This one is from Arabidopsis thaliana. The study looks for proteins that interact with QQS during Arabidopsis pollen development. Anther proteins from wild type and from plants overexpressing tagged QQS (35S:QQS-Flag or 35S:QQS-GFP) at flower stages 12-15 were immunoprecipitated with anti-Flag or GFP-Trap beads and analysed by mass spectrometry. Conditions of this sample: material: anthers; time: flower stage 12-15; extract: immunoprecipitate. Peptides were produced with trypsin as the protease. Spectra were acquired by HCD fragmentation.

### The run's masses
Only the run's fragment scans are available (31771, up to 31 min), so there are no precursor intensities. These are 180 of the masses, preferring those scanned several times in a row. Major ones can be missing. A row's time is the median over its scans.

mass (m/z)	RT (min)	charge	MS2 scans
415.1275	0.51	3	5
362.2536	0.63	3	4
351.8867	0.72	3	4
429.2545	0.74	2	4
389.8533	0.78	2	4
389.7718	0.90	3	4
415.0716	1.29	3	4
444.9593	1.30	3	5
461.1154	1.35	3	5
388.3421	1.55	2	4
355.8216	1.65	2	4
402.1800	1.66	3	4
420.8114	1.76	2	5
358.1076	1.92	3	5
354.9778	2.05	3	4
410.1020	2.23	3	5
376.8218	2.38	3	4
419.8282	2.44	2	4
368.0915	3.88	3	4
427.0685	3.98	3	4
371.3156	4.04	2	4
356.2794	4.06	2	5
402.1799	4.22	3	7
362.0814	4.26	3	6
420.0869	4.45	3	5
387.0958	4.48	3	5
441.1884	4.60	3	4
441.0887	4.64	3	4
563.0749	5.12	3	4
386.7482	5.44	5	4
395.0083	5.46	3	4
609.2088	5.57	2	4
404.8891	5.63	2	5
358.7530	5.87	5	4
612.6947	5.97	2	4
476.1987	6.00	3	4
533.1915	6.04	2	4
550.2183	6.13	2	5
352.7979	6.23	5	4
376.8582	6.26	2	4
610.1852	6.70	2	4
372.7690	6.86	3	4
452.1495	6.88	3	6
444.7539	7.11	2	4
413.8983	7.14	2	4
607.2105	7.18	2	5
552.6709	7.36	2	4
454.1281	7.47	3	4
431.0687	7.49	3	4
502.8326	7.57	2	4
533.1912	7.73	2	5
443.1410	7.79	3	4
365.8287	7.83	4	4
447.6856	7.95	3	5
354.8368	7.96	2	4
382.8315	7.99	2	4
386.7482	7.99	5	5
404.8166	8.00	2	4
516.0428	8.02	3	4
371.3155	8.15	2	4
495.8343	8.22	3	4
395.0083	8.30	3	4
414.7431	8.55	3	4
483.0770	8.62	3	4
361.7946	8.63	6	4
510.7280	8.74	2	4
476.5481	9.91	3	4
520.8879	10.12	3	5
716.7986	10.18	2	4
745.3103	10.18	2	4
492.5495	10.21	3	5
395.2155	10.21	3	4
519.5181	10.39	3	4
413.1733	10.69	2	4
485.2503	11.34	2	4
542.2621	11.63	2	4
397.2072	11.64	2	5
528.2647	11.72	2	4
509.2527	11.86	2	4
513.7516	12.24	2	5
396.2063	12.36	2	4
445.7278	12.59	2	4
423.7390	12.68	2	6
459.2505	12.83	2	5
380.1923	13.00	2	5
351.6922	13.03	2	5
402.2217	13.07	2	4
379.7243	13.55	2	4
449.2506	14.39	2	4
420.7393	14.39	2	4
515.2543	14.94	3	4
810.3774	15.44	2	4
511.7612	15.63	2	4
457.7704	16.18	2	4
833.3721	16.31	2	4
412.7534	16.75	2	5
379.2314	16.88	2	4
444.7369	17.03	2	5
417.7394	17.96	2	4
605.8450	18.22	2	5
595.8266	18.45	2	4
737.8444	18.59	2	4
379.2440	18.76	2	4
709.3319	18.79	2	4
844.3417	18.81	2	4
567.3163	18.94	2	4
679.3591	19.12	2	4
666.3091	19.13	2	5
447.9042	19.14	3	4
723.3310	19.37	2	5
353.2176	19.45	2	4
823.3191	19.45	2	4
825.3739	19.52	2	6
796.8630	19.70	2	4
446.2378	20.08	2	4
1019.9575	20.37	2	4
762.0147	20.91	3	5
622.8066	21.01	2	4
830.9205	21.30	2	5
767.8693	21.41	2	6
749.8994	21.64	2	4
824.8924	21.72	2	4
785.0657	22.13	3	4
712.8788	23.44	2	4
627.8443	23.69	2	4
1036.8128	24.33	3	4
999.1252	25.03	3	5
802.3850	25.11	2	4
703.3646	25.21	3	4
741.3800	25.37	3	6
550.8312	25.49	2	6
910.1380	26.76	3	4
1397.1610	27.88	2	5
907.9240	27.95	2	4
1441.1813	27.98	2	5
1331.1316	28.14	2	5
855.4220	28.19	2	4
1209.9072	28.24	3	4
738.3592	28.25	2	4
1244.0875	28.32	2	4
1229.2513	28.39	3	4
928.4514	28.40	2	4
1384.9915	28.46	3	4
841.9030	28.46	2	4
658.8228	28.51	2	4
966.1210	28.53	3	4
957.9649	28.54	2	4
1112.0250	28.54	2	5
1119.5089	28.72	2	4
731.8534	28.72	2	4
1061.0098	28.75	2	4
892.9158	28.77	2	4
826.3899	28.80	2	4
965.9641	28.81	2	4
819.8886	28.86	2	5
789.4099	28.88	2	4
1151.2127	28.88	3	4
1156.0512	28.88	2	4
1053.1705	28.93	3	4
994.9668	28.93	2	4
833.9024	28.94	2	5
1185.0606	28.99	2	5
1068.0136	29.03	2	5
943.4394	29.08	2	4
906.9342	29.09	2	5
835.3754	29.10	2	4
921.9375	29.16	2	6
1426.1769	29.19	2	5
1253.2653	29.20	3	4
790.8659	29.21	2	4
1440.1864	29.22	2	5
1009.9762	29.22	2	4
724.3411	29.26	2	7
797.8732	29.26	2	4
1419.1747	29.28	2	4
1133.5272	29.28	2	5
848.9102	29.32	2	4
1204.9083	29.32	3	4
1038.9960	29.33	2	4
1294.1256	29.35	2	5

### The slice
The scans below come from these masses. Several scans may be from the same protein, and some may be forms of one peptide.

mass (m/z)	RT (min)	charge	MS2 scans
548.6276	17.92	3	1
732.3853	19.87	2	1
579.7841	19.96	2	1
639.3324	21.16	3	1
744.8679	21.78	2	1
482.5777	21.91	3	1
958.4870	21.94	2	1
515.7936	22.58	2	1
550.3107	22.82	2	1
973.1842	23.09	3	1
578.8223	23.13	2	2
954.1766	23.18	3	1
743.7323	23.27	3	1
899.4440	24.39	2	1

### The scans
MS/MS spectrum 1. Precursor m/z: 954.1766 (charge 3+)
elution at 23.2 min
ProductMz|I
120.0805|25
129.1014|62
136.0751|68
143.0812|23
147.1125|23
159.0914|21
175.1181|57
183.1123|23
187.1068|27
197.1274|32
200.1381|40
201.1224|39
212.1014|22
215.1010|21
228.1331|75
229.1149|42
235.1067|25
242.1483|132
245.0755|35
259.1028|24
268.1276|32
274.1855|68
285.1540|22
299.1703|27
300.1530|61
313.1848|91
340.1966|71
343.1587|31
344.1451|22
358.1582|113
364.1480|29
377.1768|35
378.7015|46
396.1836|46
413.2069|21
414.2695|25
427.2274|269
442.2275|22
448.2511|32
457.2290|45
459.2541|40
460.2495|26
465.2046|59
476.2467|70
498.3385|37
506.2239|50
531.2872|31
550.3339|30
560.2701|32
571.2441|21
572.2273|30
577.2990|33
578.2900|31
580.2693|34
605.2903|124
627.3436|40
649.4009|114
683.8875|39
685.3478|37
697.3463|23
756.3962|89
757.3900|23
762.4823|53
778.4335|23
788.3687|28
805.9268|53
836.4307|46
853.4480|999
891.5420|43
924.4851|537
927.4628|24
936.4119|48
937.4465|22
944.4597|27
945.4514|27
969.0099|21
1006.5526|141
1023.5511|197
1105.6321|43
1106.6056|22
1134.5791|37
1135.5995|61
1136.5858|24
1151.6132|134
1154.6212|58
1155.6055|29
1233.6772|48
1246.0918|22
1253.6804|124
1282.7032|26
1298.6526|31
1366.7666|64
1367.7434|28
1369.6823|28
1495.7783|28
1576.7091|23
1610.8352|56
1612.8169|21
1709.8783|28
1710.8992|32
Fragment ions: y1 175.1181; y2 274.1855; y4 460.2495; y5 531.2872; y7 756.3962; y7++ 378.7015; y8 853.4480; y8++ 427.2274; y9 924.4851; y10 1023.5511; y11 1151.6132; b2 143.0812; b3 242.1483; b4 313.1848; b5 476.2467; b6 605.2903; b11 1154.6212; b12 1253.6804; b12++ 627.3436; b13 1366.7666; b13++ 683.8875; b15 1610.8352; b15++ 805.9268; b18++ 969.0099; y8-NH3 836.4307; y11-NH3 1134.5791; b9-NH3 927.4628; a5 448.2511; a6 577.2990; int(DV-CO) 187.1068; int(VQ-CO) 200.1381; int(EV-CO) 201.1224; int(PN) 212.1014; int(DV) 215.1010; int(VQ) 228.1331; int(EV) 229.1149; int(AY) 235.1067; int(ED) 245.0755; int(QVA) 299.1703; int(PNK) 340.1966; int(DVQ) 343.1587; int(EDV) 344.1451; int(IED) 358.1582; int(AYE) 364.1480; int(DVQV) 442.2275; int(VIED) 457.2290; int(PNKPL) 550.3339; int(PPQAGE) 580.2693; int(PNKPLV) 649.4009; immonium Y 136.0751
Possible sequences:
1. AAVAYEPNKPLVIEDVQVAPPQAGEVR - 0.99

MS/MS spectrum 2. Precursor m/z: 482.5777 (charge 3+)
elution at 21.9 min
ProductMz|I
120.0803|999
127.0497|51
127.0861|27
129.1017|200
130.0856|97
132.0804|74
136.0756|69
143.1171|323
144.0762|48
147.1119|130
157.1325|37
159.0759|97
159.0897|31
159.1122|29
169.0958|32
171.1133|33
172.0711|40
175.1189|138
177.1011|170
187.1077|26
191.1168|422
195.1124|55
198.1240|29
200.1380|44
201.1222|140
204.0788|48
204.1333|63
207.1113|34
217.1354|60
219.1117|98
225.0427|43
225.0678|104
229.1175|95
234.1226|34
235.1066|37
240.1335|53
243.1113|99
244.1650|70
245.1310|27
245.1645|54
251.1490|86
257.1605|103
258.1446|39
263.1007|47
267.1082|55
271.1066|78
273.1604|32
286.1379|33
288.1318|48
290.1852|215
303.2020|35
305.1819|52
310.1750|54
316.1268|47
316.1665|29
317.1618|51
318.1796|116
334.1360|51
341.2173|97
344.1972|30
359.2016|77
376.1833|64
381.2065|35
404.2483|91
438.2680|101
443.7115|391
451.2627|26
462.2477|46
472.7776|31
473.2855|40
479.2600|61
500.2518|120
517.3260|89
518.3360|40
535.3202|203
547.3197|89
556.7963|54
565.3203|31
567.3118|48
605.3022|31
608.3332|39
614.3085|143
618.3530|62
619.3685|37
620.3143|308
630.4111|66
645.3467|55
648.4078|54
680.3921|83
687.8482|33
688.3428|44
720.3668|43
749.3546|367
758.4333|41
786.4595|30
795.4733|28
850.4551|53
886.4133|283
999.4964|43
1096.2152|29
Fragment ions: y1 175.1189; y3 462.2477; y5 620.3143; y6 749.3546; y7 886.4133; y7++ 443.7115; y8 999.4964; y8++ 500.2518; y9++ 556.7963; y10++ 614.3085; y11++ 687.8482; b2 219.1117; b3 334.1360; y10-H2O++ 605.3022; b3-H2O 316.1268; a2 191.1168; int(FDL) 376.1833; int(DLLH) 479.2600; immonium F 120.0803
Possible sequences:
1. AFDLLHEGTC[Propionamide]LR - 0.75

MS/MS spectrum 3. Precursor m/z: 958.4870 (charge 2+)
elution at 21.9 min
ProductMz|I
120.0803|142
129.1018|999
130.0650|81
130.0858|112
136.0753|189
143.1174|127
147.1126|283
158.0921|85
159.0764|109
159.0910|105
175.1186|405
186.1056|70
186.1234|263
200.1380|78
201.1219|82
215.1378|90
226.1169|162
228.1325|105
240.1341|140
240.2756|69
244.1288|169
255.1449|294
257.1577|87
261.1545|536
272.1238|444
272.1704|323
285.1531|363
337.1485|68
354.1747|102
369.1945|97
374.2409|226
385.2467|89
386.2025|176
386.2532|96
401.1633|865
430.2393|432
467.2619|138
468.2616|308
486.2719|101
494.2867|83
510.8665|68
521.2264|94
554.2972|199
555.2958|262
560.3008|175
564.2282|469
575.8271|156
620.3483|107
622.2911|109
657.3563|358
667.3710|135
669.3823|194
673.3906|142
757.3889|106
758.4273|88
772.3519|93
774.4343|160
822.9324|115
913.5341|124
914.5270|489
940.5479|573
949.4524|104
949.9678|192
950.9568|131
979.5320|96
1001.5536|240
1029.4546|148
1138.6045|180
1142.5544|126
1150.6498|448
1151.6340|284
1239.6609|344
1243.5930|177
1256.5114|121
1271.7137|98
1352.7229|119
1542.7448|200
Fragment ions: y1 147.1126; y2 261.1545; y3 374.2409; y5 560.3008; y6 673.3906; y7 774.4343; y9 1001.5536; y10 1138.6045; y11 1239.6609; y11++ 620.3483; y14++ 822.9324; b2 272.1238; b3 401.1633; b4 564.2282; b8 1029.4546; b9 1142.5544; b10 1243.5930; b10++ 622.2911; b13 1542.7448; y1-NH3 130.0858; a1 129.1018; a2 244.1288; precursor-NH3++ 949.9678; int(NL-CO) 200.1380; int(IT) 215.1378; int(NL) 228.1325; int(LTLG) 385.2467; int(DEYI) 521.2264; immonium Y 136.0753
Possible sequences:
1. [Carbamidomethyl]-VDEYITHNLTLGEINK - 0.55
2. VD[Carbamidomethyl]EYITHNLTLGEINK - 0.20
The fragments leave the site open.

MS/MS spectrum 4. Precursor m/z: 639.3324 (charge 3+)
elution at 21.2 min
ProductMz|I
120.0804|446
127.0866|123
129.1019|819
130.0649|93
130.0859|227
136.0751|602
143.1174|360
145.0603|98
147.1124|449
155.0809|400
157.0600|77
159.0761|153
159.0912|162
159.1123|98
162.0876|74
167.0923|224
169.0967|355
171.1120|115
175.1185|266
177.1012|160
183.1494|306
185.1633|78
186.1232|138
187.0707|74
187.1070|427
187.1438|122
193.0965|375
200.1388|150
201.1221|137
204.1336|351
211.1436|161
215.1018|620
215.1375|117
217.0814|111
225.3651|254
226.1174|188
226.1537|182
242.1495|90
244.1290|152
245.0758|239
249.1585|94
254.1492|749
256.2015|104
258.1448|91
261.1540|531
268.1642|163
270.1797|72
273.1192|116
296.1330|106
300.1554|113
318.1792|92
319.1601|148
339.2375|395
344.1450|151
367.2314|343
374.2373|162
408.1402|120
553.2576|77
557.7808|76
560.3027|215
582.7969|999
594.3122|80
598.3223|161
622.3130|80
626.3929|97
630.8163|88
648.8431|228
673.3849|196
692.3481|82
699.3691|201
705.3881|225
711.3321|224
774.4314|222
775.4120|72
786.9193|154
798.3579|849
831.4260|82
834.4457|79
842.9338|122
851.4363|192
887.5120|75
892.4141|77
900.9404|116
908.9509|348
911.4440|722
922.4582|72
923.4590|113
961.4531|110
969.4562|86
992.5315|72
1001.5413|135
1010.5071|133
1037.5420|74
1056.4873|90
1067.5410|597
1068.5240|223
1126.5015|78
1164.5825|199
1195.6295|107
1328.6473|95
Fragment ions: y1 147.1124; y2 261.1540; y3 374.2373; y5 560.3027; y6 673.3849; y7 774.4314; y8 887.5120; y10 1195.6295; y10++ 598.3223; y11++ 648.8431; y12++ 705.3881; y13++ 786.9193; y14++ 851.4363; y15++ 908.9509; b2 215.1018; b3 344.1450; y1-H2O 129.1019; y1-NH3 130.0859; y2-NH3 244.1290; y14-NH3++ 842.9338; a2 187.1070; int(LGE) 300.1554; int(DEY) 408.1402; immonium Y 136.0751
Possible sequences:
1. VDEYITH[Carbamidomethyl]NLTLGEINK - 0.75

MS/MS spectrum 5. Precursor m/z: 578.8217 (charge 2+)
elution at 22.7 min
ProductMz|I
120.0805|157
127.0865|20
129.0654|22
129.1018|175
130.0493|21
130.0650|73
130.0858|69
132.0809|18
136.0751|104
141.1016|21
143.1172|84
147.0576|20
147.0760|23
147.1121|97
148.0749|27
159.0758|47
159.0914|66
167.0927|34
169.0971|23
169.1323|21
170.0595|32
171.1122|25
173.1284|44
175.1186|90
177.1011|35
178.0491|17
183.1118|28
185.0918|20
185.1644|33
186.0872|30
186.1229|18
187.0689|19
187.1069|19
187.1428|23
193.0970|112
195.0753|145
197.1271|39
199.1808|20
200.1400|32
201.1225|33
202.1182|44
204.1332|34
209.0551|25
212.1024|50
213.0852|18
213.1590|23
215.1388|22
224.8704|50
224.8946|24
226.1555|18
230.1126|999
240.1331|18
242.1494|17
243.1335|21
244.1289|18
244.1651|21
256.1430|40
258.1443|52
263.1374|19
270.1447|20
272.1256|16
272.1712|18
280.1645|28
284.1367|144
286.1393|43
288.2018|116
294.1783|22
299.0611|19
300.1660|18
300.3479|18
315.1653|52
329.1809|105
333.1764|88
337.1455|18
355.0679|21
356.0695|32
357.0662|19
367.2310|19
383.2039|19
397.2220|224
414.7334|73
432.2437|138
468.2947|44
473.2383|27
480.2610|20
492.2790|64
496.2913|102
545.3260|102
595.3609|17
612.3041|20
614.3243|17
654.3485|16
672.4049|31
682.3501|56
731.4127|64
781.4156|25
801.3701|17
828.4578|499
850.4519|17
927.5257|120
Fragment ions: y1 147.1121; y2 333.1764; y3 432.2437; y4 545.3260; y5 731.4127; y6 828.4578; y6++ 414.7334; y7 927.5257; b2 230.1126; b3 329.1809; y1-H2O 129.1018; y1-NH3 130.0858; y2-H2O 315.1653; b2-H2O 212.1024; b2-NH3 213.0852; a2 202.1182; int(VP-CO) 169.1323; int(LV-CO) 185.1644; int(VP) 197.1271; int(LV) 213.1590; int(PW-CO) 256.1430; int(VE[Carbamidomethyl]-CO) 258.1443; int(PW) 284.1367; int(VE[Carbamidomethyl]) 286.1393; int(VPW) 383.2039; int(PWL) 397.2220; int(VPWL) 496.2913; int(PWLVE[Carbamidomethyl]) 682.3501; immonium W 159.0914
Possible sequences:
1. TQVPWLVE[Carbamidomethyl]K - 0.75

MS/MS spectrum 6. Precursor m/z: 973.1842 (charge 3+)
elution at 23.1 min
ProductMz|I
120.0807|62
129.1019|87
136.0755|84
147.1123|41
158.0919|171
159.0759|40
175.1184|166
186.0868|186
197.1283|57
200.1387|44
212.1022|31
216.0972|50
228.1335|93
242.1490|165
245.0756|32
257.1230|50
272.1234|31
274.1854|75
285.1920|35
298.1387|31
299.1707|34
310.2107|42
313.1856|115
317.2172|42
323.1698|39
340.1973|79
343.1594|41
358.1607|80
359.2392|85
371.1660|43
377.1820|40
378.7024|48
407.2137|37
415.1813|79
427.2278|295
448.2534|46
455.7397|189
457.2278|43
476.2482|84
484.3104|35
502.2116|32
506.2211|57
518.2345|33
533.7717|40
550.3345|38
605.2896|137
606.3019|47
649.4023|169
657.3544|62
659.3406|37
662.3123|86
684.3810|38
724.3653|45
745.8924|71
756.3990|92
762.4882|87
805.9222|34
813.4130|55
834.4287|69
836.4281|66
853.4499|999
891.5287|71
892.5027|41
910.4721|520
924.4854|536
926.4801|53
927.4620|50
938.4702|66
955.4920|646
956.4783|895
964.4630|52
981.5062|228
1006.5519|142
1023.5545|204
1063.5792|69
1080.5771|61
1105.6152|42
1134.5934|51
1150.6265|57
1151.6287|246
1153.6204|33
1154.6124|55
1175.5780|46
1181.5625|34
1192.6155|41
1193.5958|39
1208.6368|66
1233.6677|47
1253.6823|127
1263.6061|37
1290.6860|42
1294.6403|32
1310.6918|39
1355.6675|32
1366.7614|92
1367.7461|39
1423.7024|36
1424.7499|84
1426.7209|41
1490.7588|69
Fragment ions: none
Possible sequences: unassigned

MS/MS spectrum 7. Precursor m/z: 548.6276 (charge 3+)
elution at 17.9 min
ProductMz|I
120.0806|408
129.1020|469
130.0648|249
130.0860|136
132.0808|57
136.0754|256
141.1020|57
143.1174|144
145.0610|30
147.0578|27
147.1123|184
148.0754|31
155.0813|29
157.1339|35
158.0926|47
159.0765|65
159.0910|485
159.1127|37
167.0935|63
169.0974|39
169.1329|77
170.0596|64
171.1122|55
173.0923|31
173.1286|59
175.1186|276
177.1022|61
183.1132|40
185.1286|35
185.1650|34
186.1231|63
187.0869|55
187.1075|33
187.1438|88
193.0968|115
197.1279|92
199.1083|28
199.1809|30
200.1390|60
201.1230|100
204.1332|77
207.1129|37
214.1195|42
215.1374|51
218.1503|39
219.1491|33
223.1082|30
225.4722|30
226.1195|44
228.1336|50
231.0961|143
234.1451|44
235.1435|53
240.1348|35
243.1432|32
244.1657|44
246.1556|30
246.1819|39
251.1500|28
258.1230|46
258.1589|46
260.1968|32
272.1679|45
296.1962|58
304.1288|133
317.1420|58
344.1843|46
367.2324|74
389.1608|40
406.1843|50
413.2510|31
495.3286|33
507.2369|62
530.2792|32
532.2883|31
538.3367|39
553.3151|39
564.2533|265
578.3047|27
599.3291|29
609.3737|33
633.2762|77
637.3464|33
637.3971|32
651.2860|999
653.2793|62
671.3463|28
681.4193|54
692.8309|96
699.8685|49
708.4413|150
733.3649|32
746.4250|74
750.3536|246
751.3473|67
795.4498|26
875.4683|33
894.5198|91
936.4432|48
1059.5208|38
Fragment ions: y1 175.1186; y2 246.1556; y3 406.1843; y4 507.2369; y5 564.2533; y6 651.2860; y7 750.3536; y8 936.4432; b2 214.1195; b5 538.3367; b6 637.3971; b7 708.4413; b8 894.5198; b13++ 699.8685; y1-NH3 158.0926; y3-NH3 389.1608; y6-H2O 633.2762; y6-H2O++ 317.1420; a2 186.1231; int(PVV) 296.1962; int(PVVA) 367.2324; int(PVVAW) 553.3151; immonium W 159.0910
Possible sequences:
1. VNKPVVAWVSGTC[Carbamidomethyl]AR - 0.99

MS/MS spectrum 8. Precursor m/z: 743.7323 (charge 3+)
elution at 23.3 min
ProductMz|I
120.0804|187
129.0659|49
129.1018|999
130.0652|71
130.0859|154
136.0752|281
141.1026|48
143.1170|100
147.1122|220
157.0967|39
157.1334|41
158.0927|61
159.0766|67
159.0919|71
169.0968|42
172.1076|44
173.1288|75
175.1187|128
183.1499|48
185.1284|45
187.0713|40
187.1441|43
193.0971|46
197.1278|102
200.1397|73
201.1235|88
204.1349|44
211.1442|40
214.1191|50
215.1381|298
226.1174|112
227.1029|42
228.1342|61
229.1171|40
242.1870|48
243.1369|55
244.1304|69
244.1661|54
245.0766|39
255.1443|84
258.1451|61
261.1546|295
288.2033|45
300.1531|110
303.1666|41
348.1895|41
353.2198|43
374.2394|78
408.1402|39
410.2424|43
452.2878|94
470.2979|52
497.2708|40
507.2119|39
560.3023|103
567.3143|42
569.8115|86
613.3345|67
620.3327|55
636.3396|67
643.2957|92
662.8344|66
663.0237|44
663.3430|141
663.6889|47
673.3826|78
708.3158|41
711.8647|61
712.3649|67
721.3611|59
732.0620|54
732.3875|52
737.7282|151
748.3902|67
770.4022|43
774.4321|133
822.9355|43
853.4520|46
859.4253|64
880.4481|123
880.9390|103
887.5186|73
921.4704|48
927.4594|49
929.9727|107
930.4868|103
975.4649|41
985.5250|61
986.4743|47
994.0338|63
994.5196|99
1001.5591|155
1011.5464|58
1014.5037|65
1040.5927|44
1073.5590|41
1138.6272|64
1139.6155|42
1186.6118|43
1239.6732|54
Fragment ions: y1 147.1122; y2 261.1546; y3 374.2394; y5 560.3023; y6 673.3826; y7 774.4321; y8 887.5186; y9 1001.5591; y10 1138.6272; y10++ 569.8115; y11 1239.6732; y11++ 620.3327; y14++ 822.9355; y15++ 880.4481; y16++ 929.9727; y17++ 994.0338; y17+++ 663.0237; b2 243.1369; b4 470.2979; y1-H2O 129.1018; y1-NH3 130.0859; y2-NH3 244.1304; y16-NH3++ 921.4704; y17-NH3++ 985.5250; b3-H2O 353.2198; b4-H2O 452.2878; b5-H2O 567.3143; b7-H2O 859.4253; b9-H2O 1073.5590; b11-H2O++ 662.8344; b13-NH3++ 770.4022; a2 215.1381; precursor-H2O+++ 737.7282; int(LGE) 300.1531; int(DEY) 408.1402; immonium Y 136.0752
Possible sequences:
1. EIKVDEYITHNLTLGEINK - 0.99

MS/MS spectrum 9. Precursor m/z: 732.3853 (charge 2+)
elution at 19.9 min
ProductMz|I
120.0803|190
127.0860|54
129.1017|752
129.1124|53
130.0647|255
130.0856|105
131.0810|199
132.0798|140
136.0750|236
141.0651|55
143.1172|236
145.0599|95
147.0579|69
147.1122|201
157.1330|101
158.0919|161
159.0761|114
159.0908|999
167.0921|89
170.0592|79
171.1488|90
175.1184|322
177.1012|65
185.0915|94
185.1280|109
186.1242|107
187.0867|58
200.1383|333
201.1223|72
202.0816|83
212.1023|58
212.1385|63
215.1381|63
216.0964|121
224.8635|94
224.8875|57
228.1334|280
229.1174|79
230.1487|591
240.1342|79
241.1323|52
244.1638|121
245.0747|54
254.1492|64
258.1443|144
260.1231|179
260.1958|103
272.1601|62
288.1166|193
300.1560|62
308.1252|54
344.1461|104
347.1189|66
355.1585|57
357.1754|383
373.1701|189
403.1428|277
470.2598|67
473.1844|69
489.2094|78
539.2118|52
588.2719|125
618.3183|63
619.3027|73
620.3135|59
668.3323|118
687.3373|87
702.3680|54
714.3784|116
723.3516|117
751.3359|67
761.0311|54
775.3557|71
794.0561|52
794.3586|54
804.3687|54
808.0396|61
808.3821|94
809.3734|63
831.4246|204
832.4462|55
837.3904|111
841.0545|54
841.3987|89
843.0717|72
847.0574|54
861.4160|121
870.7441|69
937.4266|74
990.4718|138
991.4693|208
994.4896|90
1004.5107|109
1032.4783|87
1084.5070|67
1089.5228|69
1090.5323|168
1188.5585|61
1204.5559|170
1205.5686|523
Fragment ions: y1 147.1122; y2 244.1638; y7 831.4246; y8 994.4896; b2 228.1334; b3 357.1754; b4 470.2598; y1-NH3 130.0856; a1 129.1017; a2 200.1383; int(PNYN) 489.2094; int(PNYNV) 588.2719; immonium Y 136.0750
Possible sequences:
1. [Carbamidomethyl]-VAELYPNYNVPK - 0.35

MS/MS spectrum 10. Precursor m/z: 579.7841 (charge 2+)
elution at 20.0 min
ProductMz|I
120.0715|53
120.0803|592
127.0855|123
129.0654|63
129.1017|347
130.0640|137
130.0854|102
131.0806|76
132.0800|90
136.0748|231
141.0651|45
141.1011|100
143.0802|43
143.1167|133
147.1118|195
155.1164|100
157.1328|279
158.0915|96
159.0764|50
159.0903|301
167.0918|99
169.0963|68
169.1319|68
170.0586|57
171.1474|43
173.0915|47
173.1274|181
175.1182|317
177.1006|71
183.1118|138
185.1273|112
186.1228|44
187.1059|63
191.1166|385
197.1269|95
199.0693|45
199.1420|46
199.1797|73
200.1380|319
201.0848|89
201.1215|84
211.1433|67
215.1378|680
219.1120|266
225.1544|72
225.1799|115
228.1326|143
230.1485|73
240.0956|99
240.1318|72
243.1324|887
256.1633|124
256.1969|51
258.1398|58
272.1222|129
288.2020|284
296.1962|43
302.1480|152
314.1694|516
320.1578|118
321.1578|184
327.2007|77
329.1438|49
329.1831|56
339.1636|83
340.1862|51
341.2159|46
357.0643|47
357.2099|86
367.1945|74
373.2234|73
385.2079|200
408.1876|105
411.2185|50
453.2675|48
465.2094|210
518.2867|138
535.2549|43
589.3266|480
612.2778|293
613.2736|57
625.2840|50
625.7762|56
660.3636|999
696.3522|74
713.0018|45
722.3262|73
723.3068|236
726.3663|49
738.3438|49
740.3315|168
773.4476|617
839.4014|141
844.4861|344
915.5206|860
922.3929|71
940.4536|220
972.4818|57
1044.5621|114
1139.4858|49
Fragment ions: y1 147.1118; y2 321.1578; y3 408.1876; y4 465.2094; y5 612.2778; y6 740.3315; y7 839.4014; y8 940.4536; b2 219.1120; b3 320.1578; y1-H2O 129.1017; y1-NH3 130.0854; y6-H2O 722.3262; y6-NH3 723.3068; y9-H2O++ 535.2549; b3-H2O 302.1480; a2 191.1166; immonium F 120.0803
Possible sequences:
1. AFTVQFGSC[Propionamide]K - 0.90

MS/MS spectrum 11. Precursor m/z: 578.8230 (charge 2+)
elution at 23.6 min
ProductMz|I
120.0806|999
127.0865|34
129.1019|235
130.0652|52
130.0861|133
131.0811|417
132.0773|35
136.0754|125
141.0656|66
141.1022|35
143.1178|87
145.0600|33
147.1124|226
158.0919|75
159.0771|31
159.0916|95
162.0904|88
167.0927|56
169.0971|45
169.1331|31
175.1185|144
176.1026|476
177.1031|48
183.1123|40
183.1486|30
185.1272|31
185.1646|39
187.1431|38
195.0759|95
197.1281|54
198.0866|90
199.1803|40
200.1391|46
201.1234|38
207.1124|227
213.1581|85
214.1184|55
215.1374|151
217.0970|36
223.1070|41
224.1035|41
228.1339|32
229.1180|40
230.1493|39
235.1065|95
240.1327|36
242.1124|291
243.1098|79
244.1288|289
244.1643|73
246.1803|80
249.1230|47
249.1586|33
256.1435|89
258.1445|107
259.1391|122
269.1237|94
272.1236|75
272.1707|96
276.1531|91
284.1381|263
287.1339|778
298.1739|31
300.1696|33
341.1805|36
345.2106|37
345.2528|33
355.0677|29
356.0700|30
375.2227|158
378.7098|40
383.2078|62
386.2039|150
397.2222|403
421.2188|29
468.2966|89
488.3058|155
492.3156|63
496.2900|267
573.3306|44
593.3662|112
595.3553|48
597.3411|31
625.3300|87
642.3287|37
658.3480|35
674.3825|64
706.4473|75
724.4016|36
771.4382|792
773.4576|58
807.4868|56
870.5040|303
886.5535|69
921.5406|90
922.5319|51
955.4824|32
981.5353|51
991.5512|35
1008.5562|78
Fragment ions: y1 147.1124; y2 276.1531; y3 375.2227; y4 488.3058; y5 674.3825; y6 771.4382; y7 870.5040; b1 159.0771; b2 287.1339; b3 386.2039; y1-H2O 129.1019; y1-NH3 130.0861; y2-H2O 258.1445; y8-NH3 981.5353; b2-H2O 269.1237; a1 131.0811; a2 259.1391; int(VPW) 383.2078; int(PWL) 397.2222; int(VPWL) 496.2900; int(PWLVE) 625.3300; immonium W 159.0916
Possible sequences:
1. [Carbamidomethyl]-TQVPWLVEK - 0.90

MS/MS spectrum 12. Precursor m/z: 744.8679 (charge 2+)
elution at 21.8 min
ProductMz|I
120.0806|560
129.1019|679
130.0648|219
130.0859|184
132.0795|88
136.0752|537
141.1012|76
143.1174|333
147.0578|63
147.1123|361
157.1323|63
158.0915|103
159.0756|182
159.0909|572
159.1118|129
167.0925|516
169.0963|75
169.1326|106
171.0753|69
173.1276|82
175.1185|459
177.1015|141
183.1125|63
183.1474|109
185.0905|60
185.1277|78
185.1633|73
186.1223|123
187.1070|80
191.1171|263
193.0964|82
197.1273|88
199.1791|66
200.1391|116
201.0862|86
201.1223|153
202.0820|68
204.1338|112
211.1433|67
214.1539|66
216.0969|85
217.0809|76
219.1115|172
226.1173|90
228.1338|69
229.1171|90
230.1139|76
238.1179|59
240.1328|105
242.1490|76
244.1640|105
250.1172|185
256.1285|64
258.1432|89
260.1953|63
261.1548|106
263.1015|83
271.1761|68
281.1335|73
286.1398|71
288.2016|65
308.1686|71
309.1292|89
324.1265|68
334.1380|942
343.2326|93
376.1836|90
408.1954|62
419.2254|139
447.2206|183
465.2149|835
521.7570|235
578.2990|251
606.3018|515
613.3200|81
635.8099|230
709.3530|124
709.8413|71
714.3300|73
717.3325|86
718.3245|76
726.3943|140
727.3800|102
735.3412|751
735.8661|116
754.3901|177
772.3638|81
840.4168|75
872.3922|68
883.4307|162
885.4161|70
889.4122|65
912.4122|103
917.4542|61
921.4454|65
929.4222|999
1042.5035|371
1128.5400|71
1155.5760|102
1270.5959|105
Fragment ions: y1 175.1185; y2 288.2016; y5 606.3018; y6 735.3412; y7 929.4222; y7++ 465.2149; y8 1042.5035; y8++ 521.7570; y9 1155.5760; y9++ 578.2990; y10++ 635.8099; y11++ 709.3530; b2 219.1115; b3 334.1380; b4 447.2206; b6 754.3901; b7 883.4307; y1-NH3 158.0915; y2-NH3 271.1761; y6-H2O 717.3325; y6-NH3 718.3245; a2 191.1171; a4 419.2254; a6 726.3943; precursor-H2O++ 735.8661; int(GT) 159.0756; int(DL-CO) 201.1223; int(DL) 229.1171; int(FD) 263.1015; int(LH[Carbamidomethyl]) 308.1686; int(H[Carbamidomethyl]E) 324.1265; int(FDL) 376.1836; immonium F 120.0806
Possible sequences:
1. AFDLLH[Carbamidomethyl]EGTC[Carbamidomethyl]LR - 0.90

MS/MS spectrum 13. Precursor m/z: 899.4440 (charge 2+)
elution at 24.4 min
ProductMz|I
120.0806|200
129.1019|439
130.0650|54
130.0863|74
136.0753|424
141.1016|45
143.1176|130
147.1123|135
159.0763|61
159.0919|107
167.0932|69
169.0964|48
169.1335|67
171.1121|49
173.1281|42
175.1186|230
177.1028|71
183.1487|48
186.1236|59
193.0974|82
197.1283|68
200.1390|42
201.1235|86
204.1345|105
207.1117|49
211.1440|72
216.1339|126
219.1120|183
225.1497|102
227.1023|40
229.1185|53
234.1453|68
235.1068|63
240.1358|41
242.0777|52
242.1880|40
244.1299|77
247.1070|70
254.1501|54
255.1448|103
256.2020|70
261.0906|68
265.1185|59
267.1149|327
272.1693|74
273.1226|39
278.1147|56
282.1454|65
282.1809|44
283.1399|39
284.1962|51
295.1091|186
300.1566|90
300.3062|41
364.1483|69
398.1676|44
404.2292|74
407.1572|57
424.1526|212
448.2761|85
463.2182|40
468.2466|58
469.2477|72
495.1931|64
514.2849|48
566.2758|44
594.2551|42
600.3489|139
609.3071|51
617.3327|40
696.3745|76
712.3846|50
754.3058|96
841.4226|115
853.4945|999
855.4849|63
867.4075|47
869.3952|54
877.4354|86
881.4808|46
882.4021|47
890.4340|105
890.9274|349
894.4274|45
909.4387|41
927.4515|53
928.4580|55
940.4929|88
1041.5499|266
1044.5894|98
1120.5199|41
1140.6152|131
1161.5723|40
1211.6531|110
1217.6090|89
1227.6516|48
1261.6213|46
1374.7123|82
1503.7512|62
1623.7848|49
Fragment ions: y1 147.1123; y2 234.1453; y4 448.2761; y6 712.3846; y7 841.4226; y8 940.4929; y9 1041.5499; y10 1140.6152; y11 1211.6531; y12 1374.7123; y13 1503.7512; b2 295.1091; b3 424.1526; y1-H2O 129.1019; y1-NH3 130.0863; y2-H2O 216.1339; a2 267.1149; precursor-H2O++ 890.4340; precursor-NH3++ 890.9274; int(EYA) 364.1483; int(EYAV) 463.2182; int(MEYA) 495.1931; immonium Y 136.0753
Possible sequences:
1. YMEYAVTVETYTLSK - 0.90

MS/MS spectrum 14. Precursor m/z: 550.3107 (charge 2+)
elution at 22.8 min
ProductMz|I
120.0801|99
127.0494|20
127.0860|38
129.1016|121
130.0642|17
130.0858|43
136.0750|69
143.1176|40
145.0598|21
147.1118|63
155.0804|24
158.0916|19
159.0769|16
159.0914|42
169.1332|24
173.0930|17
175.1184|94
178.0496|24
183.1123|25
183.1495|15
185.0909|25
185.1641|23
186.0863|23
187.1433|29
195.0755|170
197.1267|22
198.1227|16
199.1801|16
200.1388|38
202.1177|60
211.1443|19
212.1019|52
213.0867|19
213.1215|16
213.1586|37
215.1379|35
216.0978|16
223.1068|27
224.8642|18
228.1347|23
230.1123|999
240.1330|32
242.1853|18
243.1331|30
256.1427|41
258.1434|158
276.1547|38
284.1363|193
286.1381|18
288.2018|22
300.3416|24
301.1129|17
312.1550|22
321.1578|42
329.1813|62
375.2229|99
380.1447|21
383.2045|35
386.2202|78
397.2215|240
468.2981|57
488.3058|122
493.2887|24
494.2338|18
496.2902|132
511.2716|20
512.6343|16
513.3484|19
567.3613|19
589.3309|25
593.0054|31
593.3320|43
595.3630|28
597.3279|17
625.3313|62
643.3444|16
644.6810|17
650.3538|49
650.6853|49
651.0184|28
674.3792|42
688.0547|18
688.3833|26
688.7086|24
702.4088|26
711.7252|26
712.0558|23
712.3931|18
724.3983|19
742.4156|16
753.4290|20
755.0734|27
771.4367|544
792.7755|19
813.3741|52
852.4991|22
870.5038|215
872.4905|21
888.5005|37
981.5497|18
Against scan 11, the neutral mass is about 57.02 Da lighter. The peaks in common include that scan's y1, y2, y3, y4, y5, y6 and y7. Shifted by that mass: scan 11's b2 to 230.1123, b3 to 329.1813.
Fragment ions: y1 147.1118; y2 276.1547; y3 375.2229; y4 488.3058; y5 674.3792; y6 771.4367; y6++ 386.2202; y7 870.5038; b2 230.1123; b3 329.1813; y1-H2O 129.1016; y1-NH3 130.0858; y2-H2O 258.1434; y6-H2O 753.4290; y7-H2O 852.4991; y8-NH3 981.5497; b2-H2O 212.1019; b2-NH3 213.0867; b3-NH3 312.1550; a2 202.1177; int(VP-CO) 169.1332; int(LV-CO) 185.1641; int(VP) 197.1267; int(QV-CO) 200.1388; int(LV) 213.1586; int(QV) 228.1347; int(PW-CO) 256.1427; int(PW) 284.1363; int(VPW) 383.2045; int(PWL) 397.2215; int(VPWL) 496.2902; int(PWLVE) 625.3313; immonium W 159.0914
Possible sequences:
1. TQVPWLVEK - 0.99

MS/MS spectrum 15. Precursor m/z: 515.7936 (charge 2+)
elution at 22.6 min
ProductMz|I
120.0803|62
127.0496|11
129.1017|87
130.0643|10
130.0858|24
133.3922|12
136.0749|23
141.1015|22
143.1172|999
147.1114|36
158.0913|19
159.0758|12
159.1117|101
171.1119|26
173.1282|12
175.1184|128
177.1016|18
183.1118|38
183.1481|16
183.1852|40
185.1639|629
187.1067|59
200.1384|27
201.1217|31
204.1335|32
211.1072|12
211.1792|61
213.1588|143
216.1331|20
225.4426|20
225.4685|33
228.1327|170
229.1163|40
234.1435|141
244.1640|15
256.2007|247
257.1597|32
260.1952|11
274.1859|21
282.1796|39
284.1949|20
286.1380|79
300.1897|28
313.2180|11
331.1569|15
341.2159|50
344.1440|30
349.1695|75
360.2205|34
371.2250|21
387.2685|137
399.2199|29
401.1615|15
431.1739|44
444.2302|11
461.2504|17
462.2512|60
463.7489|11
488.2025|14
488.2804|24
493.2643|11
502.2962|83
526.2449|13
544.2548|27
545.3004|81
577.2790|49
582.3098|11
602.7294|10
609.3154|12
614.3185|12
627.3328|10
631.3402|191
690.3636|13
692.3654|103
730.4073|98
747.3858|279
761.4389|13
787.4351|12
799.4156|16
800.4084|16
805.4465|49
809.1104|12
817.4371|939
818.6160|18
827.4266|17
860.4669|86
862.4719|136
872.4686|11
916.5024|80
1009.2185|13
Fragment ions: y1 147.1114; y2 234.1435; y3 349.1695; y4 462.2512; y5 577.2790; y6 690.3636; y7 747.3858; y8 860.4669; b1 171.1119; b2 284.1949; b3 341.2159; y1-H2O 129.1017; y1-NH3 130.0858; y2-H2O 216.1331; y3-H2O 331.1569; a1 143.1172; a2 256.2007; a3 313.2180; int(GID) 286.1380; int(DID) 344.1440; int(IGID) 399.2199; int(DIDS) 431.1739
Possible sequences:
1. [Carbamidomethyl]-IIGIDIDSK - 0.90

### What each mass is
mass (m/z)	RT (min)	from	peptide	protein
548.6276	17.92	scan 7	VNKPVVAWVSGTC[Carbamidomethyl]AR	ACLB-2
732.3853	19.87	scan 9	[Carbamidomethyl]-VAELYPNYNVPK (only a guess)	NAD-dependent epimerase/dehydratase domain-containing protein (A0A178UP34), if the peptide is right
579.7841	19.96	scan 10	AFTVQFGSC[Propionamide]K	PSAN
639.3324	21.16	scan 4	VDEYITH[Carbamidomethyl]NLTLGEINK (uncertain)	ADH2, if the peptide is right
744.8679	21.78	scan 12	AFDLLH[Carbamidomethyl]EGTC[Carbamidomethyl]LR	ADH2
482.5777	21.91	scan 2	AFDLLHEGTC[Propionamide]LR (uncertain)	ADH2, if the peptide is right
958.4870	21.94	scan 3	[Carbamidomethyl]-VDEYITHNLTLGEINK (uncertain)	ADH2, if the peptide is right
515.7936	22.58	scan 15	[Carbamidomethyl]-IIGIDIDSK	ADH2
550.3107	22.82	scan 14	TQVPWLVEK	ADH2
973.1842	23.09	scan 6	unknown	-
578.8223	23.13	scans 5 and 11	[Carbamidomethyl]-TQVPWLVEK	ADH2
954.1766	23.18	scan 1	AAVAYEPNKPLVIEDVQVAPPQAGEVR	ADH2
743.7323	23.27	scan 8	EIKVDEYITHNLTLGEINK	ADH2
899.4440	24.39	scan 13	YMEYAVTVETYTLSK	ACLB-2

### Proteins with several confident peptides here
- Scans 1, 8, 11, 12, 14 and 15: 5 peptides of Alcohol dehydrogenase class-3 (ADH2, Q96533). These scans cover residues 12-38, 222-230, 329-337 and 342-372 of its 379 residues. Scans 2, 3, 4 and 5 may belong here too.
- Scans 7 and 13: 2 peptides of ATP-citrate synthase beta chain protein 2 (ACLB-2, Q9FGX1). These scans cover residues 249-263 and 516-530 of its 608 residues.